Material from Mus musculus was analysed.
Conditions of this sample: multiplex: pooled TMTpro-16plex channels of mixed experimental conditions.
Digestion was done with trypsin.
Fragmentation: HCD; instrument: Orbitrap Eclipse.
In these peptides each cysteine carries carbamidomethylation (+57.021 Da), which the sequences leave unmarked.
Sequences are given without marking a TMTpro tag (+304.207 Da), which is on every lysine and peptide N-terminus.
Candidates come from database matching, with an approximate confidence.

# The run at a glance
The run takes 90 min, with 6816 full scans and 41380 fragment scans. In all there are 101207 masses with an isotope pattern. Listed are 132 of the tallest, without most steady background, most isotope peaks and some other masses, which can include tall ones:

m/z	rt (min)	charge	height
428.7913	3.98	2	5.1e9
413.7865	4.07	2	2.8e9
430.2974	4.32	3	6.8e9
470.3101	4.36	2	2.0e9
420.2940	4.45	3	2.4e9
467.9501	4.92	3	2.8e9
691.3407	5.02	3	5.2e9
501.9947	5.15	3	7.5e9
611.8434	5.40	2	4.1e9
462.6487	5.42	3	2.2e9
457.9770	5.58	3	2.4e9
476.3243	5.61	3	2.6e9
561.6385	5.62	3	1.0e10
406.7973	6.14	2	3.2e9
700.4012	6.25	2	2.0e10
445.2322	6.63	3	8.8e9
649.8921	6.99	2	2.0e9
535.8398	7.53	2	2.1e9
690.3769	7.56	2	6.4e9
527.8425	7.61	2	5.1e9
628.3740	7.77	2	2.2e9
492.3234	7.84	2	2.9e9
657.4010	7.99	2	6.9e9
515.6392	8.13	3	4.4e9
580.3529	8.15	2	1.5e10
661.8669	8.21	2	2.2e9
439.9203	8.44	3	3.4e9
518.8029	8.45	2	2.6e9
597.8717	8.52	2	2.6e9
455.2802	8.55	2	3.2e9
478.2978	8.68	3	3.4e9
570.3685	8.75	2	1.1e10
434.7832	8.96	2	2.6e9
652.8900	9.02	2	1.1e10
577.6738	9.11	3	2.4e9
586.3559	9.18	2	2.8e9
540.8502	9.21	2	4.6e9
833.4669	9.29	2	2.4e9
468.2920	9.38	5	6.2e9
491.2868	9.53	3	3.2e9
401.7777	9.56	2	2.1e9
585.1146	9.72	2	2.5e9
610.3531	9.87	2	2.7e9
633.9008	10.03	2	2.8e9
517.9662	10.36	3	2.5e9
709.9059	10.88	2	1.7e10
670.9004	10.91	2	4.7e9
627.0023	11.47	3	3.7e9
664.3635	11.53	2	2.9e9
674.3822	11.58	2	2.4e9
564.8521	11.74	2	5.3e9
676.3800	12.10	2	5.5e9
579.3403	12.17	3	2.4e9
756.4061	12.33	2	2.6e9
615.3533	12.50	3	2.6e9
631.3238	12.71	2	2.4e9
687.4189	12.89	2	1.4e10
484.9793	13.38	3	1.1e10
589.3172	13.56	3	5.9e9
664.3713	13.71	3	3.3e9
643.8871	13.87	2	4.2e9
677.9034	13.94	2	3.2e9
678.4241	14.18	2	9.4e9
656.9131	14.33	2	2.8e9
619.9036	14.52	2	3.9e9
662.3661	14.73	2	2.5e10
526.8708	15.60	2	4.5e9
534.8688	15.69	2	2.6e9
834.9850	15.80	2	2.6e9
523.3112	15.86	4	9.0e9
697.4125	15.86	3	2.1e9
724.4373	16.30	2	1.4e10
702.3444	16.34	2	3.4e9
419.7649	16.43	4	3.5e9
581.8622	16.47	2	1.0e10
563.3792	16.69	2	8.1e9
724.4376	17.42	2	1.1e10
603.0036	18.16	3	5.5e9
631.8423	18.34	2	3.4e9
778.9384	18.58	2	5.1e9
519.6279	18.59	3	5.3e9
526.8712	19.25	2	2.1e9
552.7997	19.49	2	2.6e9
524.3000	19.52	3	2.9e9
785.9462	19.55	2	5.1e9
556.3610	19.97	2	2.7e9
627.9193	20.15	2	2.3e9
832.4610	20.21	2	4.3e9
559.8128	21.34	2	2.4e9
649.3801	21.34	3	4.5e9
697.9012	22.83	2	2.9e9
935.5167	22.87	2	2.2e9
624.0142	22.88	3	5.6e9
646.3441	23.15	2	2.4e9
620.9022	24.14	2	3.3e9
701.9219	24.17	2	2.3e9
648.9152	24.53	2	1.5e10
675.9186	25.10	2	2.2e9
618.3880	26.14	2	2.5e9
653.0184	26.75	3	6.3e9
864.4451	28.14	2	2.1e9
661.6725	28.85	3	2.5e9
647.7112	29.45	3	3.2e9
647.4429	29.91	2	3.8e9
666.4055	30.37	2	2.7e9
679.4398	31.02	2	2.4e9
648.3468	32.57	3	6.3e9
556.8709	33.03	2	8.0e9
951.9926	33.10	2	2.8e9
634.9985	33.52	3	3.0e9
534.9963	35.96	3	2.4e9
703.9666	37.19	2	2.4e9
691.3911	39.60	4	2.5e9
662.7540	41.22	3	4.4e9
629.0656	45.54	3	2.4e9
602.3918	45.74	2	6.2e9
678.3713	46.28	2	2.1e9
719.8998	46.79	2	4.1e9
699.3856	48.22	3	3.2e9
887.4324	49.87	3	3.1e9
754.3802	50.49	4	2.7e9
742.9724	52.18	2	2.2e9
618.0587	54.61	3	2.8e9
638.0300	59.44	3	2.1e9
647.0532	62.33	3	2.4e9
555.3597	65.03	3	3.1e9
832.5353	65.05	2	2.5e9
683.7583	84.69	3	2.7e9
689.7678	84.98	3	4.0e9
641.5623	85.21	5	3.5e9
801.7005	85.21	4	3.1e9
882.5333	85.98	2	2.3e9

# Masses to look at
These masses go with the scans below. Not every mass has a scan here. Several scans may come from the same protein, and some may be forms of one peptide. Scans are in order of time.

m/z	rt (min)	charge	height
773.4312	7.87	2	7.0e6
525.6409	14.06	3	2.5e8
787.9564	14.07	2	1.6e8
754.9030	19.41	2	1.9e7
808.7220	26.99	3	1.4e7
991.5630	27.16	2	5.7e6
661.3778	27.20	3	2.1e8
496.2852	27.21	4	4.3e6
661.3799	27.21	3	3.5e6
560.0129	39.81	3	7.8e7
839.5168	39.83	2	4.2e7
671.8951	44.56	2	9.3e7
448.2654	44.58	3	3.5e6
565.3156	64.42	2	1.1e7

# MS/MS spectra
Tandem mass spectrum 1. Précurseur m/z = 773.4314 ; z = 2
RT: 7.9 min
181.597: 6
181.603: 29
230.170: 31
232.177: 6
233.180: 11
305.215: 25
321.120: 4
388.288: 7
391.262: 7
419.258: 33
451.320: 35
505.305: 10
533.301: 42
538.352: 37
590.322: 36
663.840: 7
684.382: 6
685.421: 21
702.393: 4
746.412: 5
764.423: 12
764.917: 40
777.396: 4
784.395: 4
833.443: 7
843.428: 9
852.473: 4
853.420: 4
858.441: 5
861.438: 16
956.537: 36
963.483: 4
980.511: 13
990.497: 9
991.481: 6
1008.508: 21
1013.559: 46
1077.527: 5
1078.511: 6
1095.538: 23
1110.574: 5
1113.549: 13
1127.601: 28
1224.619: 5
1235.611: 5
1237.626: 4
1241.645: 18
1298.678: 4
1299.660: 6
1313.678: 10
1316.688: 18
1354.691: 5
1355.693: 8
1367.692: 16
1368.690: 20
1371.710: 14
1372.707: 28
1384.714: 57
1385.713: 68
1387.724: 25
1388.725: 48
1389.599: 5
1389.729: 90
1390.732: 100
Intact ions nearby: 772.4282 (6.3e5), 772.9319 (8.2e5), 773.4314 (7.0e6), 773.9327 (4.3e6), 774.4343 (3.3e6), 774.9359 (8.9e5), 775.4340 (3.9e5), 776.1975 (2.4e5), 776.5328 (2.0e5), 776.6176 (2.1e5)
Peptide matches:
#1 NNGPSSFSK [very high, 99%]
From: Integrin alpha-V (Itgav, P43406)
Fragment annotation: [(305.22, "cleaved tag"), (391.26, "a1"), (419.26, "b1"), (451.32, "y1"), (505.31, "a2"), (533.30, "b2"), (538.35, "y2"), (590.32, "b3"), (685.42, "y3"), (764.42, "precursor-H2O 2+"), (764.92, "precursor-NH3 2+"), (833.44, "a6"), (843.43, "b6-H2O"), (861.44, "b6"), (956.54, "y6"), (980.51, "a7"), (990.50, "b7-H2O"), (991.48, "b7-NH3"), (1008.51, "b7"), (1013.56, "y7"), (1077.53, "b8-H2O"), (1078.51, "b8-NH3"), (1095.54, "b8"), (1110.57, "y8-NH3"), (1127.60, "y8")]

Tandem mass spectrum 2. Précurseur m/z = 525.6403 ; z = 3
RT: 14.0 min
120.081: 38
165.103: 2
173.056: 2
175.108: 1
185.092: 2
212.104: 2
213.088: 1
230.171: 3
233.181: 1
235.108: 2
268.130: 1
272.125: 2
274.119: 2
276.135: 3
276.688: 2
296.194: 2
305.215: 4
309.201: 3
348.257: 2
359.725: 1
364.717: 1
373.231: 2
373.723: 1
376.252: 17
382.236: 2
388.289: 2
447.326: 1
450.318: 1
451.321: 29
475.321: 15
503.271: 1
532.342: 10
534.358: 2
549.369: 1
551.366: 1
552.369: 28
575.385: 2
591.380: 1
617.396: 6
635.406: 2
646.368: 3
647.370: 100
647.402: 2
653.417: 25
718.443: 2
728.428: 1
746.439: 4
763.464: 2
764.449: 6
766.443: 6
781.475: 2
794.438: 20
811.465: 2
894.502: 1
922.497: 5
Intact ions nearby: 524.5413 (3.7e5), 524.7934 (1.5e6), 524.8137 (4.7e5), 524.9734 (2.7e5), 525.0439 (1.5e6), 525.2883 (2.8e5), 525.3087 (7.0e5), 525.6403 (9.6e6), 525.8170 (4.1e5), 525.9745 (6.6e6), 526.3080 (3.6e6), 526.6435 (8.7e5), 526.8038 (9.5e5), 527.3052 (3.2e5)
Peptide matches:
#1 AVGDFQTTK [very high, 99%]
From: Integrin alpha-V (Itgav, P43406)
Fragment annotation: [(120.08, "Imm-F"), (173.06, "internal GD"), (272.13, "internal VGD"), (276.14, "internal FQ"), (276.69, "y2 2+"), (305.22, "cleaved tag"), (348.26, "a1"), (376.25, "b1"), (382.24, "y4-H2O 2+"), (447.33, "a2"), (451.32, "y1"), (475.32, "b2"), (532.34, "b3"), (534.36, "y2-H2O"), (552.37, "y2"), (635.41, "y3-H2O"), (647.37, "b4"), (653.42, "y3"), (763.46, "y4-H2O"), (764.45, "y4-NH3"), (766.44, "a5"), (781.48, "y4"), (794.44, "b5"), (894.50, "a6"), (922.50, "b6")]

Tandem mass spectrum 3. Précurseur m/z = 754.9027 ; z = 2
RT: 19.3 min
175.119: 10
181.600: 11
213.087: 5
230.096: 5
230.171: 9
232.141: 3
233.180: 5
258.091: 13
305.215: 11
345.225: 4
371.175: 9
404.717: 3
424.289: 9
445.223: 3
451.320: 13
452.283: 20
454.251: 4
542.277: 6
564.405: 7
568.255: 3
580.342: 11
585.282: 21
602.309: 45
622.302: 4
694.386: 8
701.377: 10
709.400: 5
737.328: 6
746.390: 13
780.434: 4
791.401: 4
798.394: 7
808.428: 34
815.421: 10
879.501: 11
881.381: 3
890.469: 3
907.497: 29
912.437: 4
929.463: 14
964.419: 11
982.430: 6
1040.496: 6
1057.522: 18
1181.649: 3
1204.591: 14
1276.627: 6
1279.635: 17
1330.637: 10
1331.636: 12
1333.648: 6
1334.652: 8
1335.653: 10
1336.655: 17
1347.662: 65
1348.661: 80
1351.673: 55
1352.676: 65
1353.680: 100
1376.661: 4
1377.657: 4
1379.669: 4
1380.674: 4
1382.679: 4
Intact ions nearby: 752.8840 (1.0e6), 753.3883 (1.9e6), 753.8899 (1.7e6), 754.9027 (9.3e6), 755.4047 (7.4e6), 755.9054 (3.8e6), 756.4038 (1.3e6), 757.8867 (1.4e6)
Peptide matches:
#1 FQNNVPCLGR [very high, 99%]
From: Tumor necrosis factor alpha-induced protein 3 (Tnfaip3, Q60769)
Fragment annotation: [(175.12, "y1"), (232.14, "y2"), (305.22, "cleaved tag"), (345.23, "y3"), (371.18, "internal PCL"), (424.29, "a1"), (452.28, "b1"), (580.34, "b2"), (585.28, "y5-NH3"), (602.31, "y5"), (694.39, "b3"), (701.38, "y6"), (746.39, "precursor-NH3 2+"), (780.43, "a4"), (791.40, "b4-NH3"), (798.39, "y7-NH3"), (808.43, "b4"), (815.42, "y7"), (879.50, "a5"), (890.47, "b5-NH3"), (907.50, "b5"), (912.44, "y8-NH3"), (929.46, "y8"), (1040.50, "y9-NH3"), (1057.52, "y9")]

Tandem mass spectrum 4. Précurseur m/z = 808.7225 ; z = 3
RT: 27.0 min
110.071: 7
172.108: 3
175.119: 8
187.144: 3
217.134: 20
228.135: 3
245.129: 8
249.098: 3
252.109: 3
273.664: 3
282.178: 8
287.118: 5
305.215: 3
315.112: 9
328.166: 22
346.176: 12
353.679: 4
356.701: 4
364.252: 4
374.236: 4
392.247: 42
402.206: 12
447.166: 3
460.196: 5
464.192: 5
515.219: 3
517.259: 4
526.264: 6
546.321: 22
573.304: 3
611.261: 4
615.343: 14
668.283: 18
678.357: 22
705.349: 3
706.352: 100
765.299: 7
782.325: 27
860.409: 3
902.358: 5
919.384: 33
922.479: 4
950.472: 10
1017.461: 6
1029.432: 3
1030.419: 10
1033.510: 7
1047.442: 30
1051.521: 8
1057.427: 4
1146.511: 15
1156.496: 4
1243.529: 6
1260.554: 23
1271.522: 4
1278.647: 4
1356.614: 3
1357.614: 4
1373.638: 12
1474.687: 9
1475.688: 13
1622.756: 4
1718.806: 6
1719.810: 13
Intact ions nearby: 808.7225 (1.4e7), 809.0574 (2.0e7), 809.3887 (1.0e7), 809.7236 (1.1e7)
Peptide matches:
#1 SPGCPFTLNVQHNGFCER [very high, 99%]
From: Tumor necrosis factor alpha-induced protein 3 (Tnfaip3, Q60769)
Fragment annotation: [(110.07, "Imm-H"), (175.12, "y1"), (217.13, "internal PF-CO"), (228.14, "internal LN"), (245.13, "internal PF"), (252.11, "internal HN"), (305.22, "cleaved tag"), (315.11, "internal PGC"), (328.17, "internal PFT-H2O"), (346.18, "internal PFT"), (364.25, "a1"), (392.25, "b1"), (447.17, "y3-NH3"), (460.20, "y7 2+"), (464.19, "y3"), (515.22, "y8-H2O 2+"), (546.32, "b3"), (573.30, "internal PFTLN"), (611.26, "y4"), (668.28, "y5"), (678.36, "a4"), (706.35, "b4"), (765.30, "y6-NH3"), (782.33, "y6"), (902.36, "y7-NH3"), (919.38, "y7"), (922.48, "a6"), (950.47, "b6"), (1029.43, "y8-H2O"), (1030.42, "y8-NH3"), (1033.51, "b7-H2O"), (1047.44, "y8"), (1051.52, "b7"), (1146.51, "y9"), (1243.53, "y10-NH3"), (1260.55, "y10"), (1278.65, "b9"), (1356.61, "y11-NH3"), (1357.61, "y11-NH3 M+1"), (1373.64, "y11"), (1474.69, "y12"), (1475.69, "y12 M+1"), (1718.81, "y14")]

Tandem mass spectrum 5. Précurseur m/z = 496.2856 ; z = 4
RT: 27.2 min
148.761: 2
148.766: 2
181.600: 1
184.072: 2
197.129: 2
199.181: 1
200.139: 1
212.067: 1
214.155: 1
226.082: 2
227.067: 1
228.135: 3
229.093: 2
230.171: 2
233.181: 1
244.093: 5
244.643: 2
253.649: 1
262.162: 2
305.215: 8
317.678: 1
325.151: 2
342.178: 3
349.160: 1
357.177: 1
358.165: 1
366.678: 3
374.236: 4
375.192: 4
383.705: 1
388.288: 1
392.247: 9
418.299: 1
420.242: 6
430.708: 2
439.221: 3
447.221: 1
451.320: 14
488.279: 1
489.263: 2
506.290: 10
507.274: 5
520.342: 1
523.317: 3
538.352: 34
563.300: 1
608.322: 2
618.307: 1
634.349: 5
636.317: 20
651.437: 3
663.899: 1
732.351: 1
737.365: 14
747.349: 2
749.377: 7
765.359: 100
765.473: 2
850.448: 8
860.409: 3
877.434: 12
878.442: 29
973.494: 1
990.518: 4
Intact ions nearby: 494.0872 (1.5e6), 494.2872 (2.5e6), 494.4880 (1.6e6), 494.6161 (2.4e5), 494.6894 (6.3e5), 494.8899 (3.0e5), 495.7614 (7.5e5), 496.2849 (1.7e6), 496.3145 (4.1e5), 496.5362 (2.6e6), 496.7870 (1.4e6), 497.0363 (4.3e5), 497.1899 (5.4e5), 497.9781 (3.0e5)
Peptide matches:
#1 SNQDQILNNLSK [very high, 99%]
From: Procollagen C-endopeptidase enhancer 1 (Pcolce, Q61398)
Fragment annotation: [(305.22, "cleaved tag"), (342.18, "internal LNN"), (357.18, "internal DQI"), (374.24, "y4-H2O 2+"), (392.25, "b1"), (451.32, "y1"), (488.28, "b2-H2O"), (489.26, "b2-NH3"), (506.29, "b2"), (520.34, "y2-H2O"), (538.35, "y2"), (634.35, "b3"), (651.44, "y3"), (732.35, "b4-NH3"), (749.38, "b4"), (765.47, "y4"), (860.41, "b5-NH3"), (877.43, "b5"), (973.49, "b6-NH3"), (990.52, "b6")]

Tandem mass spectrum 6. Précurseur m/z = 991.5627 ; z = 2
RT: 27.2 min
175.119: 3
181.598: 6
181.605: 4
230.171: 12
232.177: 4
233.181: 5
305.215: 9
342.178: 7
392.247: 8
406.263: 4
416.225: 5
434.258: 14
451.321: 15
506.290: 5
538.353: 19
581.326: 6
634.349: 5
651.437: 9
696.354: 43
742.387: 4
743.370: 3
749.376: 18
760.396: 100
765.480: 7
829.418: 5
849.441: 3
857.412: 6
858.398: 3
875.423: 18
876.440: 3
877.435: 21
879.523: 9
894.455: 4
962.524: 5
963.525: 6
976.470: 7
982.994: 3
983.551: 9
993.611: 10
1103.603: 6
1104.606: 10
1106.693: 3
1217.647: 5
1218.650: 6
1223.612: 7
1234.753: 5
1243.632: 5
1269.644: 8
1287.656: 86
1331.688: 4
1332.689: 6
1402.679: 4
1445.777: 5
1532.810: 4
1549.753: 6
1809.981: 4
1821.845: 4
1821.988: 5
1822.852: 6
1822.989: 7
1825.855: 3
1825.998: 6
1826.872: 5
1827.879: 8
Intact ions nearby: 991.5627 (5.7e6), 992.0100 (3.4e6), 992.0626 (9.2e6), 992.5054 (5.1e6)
The same neutral mass as scan 5, in a different charge state and at about the same time. The peaks in common include scan 5's b2, b3, b4, b5, y1, y2, y3 and y4.
Peptide matches:
#1 SNQDQILNNLSK [very high, 99%]
From: Procollagen C-endopeptidase enhancer 1 (Pcolce, Q61398)
Fragment annotation: [(305.22, "cleaved tag"), (342.18, "internal LNN"), (392.25, "b1"), (451.32, "y1"), (506.29, "b2"), (538.35, "y2"), (634.35, "b3"), (651.44, "y3"), (749.38, "b4"), (765.48, "y4"), (849.44, "a5"), (877.44, "b5"), (879.52, "y5"), (1103.60, "b7"), (1217.65, "b8"), (1218.65, "b8 M+1"), (1331.69, "b9"), (1332.69, "b9 M+1")]
Probably mixed in: EFDPTITDGSLSGPSR/2 at m/z 992.01, with y1 175.12, y4 416.23, b2 581.33, b3 696.35, y8 760.40, y9 875.42, b5 894.46, y10 976.47, b8 1223.61, y13 1287.66, y14 1402.68, y15 1549.75

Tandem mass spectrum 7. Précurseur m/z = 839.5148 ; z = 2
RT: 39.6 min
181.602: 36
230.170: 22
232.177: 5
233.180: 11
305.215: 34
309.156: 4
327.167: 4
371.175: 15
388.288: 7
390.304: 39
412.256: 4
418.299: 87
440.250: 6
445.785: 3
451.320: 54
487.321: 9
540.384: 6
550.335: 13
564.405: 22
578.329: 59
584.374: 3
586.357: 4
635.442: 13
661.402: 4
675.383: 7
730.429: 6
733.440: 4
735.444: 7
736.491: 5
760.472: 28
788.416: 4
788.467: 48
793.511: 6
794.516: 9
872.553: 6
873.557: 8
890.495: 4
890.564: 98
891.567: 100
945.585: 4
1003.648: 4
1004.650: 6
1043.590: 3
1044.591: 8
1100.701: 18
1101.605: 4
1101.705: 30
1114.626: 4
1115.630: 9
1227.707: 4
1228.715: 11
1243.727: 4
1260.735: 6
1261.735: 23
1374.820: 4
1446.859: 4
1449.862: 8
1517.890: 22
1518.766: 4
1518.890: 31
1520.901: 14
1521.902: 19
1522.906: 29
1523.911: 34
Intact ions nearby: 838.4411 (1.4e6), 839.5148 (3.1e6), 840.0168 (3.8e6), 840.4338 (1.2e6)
Peptide matches:
#1 ICPLPGTALK [very high, 99%]
From: Integrin alpha-V (Itgav, P43406)
Fragment annotation: [(305.22, "cleaved tag"), (327.17, "internal PGTA"), (371.18, "internal CPL"), (390.30, "a1"), (418.30, "b1"), (440.25, "internal PGTAL"), (445.79, "y6 2+"), (451.32, "y1"), (550.34, "a2"), (564.41, "y2"), (578.33, "b2"), (635.44, "y3"), (675.38, "b3"), (736.49, "y4"), (760.47, "a4"), (788.47, "b4"), (793.51, "y5"), (872.55, "y6-H2O"), (890.56, "y6"), (891.57, "y6 M+1"), (1003.65, "y7"), (1043.59, "b7"), (1100.70, "y8"), (1114.63, "b8"), (1227.71, "b9"), (1260.74, "y9")]

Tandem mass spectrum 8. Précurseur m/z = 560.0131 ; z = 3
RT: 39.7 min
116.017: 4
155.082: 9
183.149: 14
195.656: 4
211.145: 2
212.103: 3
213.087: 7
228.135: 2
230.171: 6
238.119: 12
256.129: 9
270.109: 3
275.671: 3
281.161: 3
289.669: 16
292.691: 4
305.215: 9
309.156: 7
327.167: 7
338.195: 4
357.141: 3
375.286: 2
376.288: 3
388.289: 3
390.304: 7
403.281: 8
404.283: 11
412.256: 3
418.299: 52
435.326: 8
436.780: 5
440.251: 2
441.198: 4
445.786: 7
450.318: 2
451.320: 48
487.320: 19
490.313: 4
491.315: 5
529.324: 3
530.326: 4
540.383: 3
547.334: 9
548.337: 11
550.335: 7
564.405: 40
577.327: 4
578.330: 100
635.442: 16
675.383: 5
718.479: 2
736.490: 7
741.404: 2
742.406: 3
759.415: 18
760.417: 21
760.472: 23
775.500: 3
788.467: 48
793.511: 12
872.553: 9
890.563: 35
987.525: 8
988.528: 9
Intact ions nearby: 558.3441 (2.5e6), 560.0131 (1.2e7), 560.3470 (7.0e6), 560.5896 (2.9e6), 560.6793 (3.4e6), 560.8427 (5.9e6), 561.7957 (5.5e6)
Same neutral mass as scan 7, in a different charge state and at about the same time. The peaks in common include that scan's b4, y1, y2, y3, y4, y5, y6 and y6 2+.
Peptide matches:
#1 ICPLPGTALK [very high, 99%]
From: Integrin alpha-V (Itgav, P43406)
Fragment annotation: [(155.08, "internal PG"), (183.15, "internal PL-CO"), (211.15, "internal PL"), (238.12, "internal PGT-H2O"), (256.13, "internal PGT"), (305.22, "cleaved tag"), (327.17, "internal PGTA"), (390.30, "a1"), (418.30, "b1"), (436.78, "y6-H2O 2+"), (440.25, "internal PGTAL"), (445.79, "y6 2+"), (451.32, "y1"), (550.34, "a2"), (564.41, "y2"), (578.33, "b2"), (635.44, "y3"), (675.38, "b3"), (718.48, "y4-H2O"), (736.49, "y4"), (760.47, "a4"), (775.50, "y5-H2O"), (788.47, "b4"), (793.51, "y5"), (872.55, "y6-H2O"), (890.56, "y6")]

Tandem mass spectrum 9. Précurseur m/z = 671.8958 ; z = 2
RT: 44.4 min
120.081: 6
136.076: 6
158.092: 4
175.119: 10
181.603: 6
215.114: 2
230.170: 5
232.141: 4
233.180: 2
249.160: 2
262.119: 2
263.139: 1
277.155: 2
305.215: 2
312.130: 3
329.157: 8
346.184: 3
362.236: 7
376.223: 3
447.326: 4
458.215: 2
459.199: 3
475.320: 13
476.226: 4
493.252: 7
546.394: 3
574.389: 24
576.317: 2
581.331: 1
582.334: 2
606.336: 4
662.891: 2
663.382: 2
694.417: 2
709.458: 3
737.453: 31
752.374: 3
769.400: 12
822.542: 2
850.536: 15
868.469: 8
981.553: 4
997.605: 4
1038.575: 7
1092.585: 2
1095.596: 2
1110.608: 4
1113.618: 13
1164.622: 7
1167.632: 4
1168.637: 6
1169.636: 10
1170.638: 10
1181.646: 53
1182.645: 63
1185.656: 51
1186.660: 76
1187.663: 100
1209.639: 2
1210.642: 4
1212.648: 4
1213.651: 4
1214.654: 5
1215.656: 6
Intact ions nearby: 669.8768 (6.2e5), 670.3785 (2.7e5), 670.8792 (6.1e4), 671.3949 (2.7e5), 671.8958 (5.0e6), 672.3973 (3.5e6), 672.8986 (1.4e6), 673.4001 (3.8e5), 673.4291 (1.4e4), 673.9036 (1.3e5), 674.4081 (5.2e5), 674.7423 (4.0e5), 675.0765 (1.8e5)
Peptide matches:
#1 GLVYIFNGR [very high, 99%]
From: Integrin alpha-V (Itgav, P43406)
Fragment annotation: [(120.08, "Imm-F"), (136.08, "Imm-Y"), (158.09, "y1-NH3"), (175.12, "y1"), (215.11, "y2-NH3"), (232.14, "y2"), (305.22, "cleaved tag"), (329.16, "y3-NH3"), (346.18, "y3"), (362.24, "b1"), (376.22, "internal LVY"), (447.33, "a2"), (475.32, "b2"), (476.23, "y4-NH3"), (493.25, "y4"), (546.39, "a3"), (574.39, "b3"), (606.34, "y5"), (662.89, "precursor-H2O 2+"), (663.38, "precursor-NH3 2+"), (709.46, "a4"), (737.45, "b4"), (752.37, "y6-NH3"), (769.40, "y6"), (822.54, "a5"), (850.54, "b5"), (868.47, "y7"), (981.55, "y8"), (997.61, "b6")]

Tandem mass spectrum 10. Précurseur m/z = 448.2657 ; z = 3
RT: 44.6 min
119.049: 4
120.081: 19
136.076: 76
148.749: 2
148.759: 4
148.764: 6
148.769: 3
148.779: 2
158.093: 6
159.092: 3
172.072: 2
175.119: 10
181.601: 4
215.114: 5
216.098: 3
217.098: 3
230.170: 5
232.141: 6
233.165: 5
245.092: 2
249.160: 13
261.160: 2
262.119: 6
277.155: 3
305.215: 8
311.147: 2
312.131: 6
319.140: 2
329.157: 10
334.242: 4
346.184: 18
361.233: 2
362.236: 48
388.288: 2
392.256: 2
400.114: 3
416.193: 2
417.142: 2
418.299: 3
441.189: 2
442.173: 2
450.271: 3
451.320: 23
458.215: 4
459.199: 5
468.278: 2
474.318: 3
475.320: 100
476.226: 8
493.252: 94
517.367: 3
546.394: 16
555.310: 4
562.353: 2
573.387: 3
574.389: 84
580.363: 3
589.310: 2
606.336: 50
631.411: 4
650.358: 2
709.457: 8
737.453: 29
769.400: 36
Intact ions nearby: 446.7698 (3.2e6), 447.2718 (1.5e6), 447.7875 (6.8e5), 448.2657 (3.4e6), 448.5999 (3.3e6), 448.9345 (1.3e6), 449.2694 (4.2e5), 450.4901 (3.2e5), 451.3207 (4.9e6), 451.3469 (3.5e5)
The same neutral mass as scan 9, in a different charge state and at about the same time. Recurring here: scan 9's b3, b4, y1, y2, y3, y4, y5 and y6.
Peptide matches:
#1 GLVYIFNGR [very high, 99%]
From: Integrin alpha-V (Itgav, P43406)
Fragment annotation: [(120.08, "Imm-F"), (136.08, "Imm-Y"), (158.09, "y1-NH3"), (172.07, "internal NG"), (175.12, "y1"), (215.11, "y2-NH3"), (232.14, "y2"), (233.17, "internal IF-CO"), (249.16, "internal YI-CO"), (261.16, "internal IF"), (262.12, "internal FN"), (277.16, "internal YI"), (305.22, "cleaved tag"), (319.14, "internal FNG"), (329.16, "y3-NH3"), (334.24, "a1"), (346.18, "y3"), (362.24, "b1"), (475.32, "b2"), (476.23, "y4-NH3"), (493.25, "y4"), (546.39, "a3"), (574.39, "b3"), (589.31, "y5-NH3"), (606.34, "y5"), (709.46, "a4"), (737.45, "b4"), (769.40, "y6")]

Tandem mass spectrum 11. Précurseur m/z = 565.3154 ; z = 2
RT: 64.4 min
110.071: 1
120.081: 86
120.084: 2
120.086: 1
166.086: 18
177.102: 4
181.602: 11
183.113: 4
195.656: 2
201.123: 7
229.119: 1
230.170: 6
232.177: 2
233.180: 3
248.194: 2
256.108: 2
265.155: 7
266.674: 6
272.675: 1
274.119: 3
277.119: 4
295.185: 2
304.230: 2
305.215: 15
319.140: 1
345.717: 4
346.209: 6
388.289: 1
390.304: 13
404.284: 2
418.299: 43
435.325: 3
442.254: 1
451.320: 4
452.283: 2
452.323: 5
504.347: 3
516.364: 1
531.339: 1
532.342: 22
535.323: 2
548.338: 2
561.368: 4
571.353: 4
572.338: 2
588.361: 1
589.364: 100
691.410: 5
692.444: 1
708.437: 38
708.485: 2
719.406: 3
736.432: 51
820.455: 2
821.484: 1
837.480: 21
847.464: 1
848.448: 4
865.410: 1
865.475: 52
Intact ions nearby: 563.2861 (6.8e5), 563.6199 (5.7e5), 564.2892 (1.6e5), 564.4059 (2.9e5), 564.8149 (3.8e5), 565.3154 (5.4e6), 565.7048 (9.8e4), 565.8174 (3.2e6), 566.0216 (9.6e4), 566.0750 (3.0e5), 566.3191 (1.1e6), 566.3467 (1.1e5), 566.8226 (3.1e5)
Peptide matches:
#1 LNGFEVF [very high, 99%]
From: Integrin alpha-V (Itgav, P43406)
Fragment annotation: [(120.08, "Imm-F"), (166.09, "y1"), (201.12, "internal EV-CO"), (229.12, "internal EV"), (265.16, "y2"), (277.12, "internal FE"), (305.22, "cleaved tag"), (319.14, "internal NGF"), (390.30, "a1"), (418.30, "b1"), (504.35, "a2"), (532.34, "b2"), (561.37, "a3"), (571.35, "b3-H2O"), (572.34, "b3-NH3"), (589.36, "b3"), (708.44, "a4"), (719.41, "b4-NH3"), (736.43, "b4"), (837.48, "a5"), (847.46, "b5-H2O"), (848.45, "b5-NH3"), (865.48, "b5")]

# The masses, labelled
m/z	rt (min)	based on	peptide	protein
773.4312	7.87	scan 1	NNGPSSFSK	Itgav
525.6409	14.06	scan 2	AVGDFQTTK	Itgav
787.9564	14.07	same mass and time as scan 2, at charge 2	AVGDFQTTK	Itgav
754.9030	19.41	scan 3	FQNNVPCLGR	Tnfaip3
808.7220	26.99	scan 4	SPGCPFTLNVQHNGFCER	Tnfaip3
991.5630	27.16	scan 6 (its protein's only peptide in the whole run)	SNQDQILNNLSK	Pcolce (rests on one peptide)
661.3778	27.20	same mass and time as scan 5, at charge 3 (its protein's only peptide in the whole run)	SNQDQILNNLSK	Pcolce (rests on one peptide)
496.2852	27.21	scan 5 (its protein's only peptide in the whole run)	SNQDQILNNLSK	Pcolce (rests on one peptide)
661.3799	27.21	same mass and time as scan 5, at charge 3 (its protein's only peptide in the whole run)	SNQDQILNNLSK	Pcolce (rests on one peptide)
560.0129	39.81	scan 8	ICPLPGTALK	Itgav
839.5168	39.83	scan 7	ICPLPGTALK	Itgav
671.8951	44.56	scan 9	GLVYIFNGR	Itgav
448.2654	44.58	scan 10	GLVYIFNGR	Itgav
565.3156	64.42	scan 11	LNGFEVF	Itgav

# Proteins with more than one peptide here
- Scans 1, 2, 7, 8, 9, 10 and 11: 5 peptides of Integrin alpha-V (Itgav, P43406). These scans cover residues 352-367, 401-409, 490-499 and 814-822 of its 1044 residues.
- Scans 3 and 4: 2 peptides of Tumor necrosis factor alpha-induced protein 3 (Tnfaip3, Q60769). These scans cover residues 472-489 and 636-645 of its 775 residues.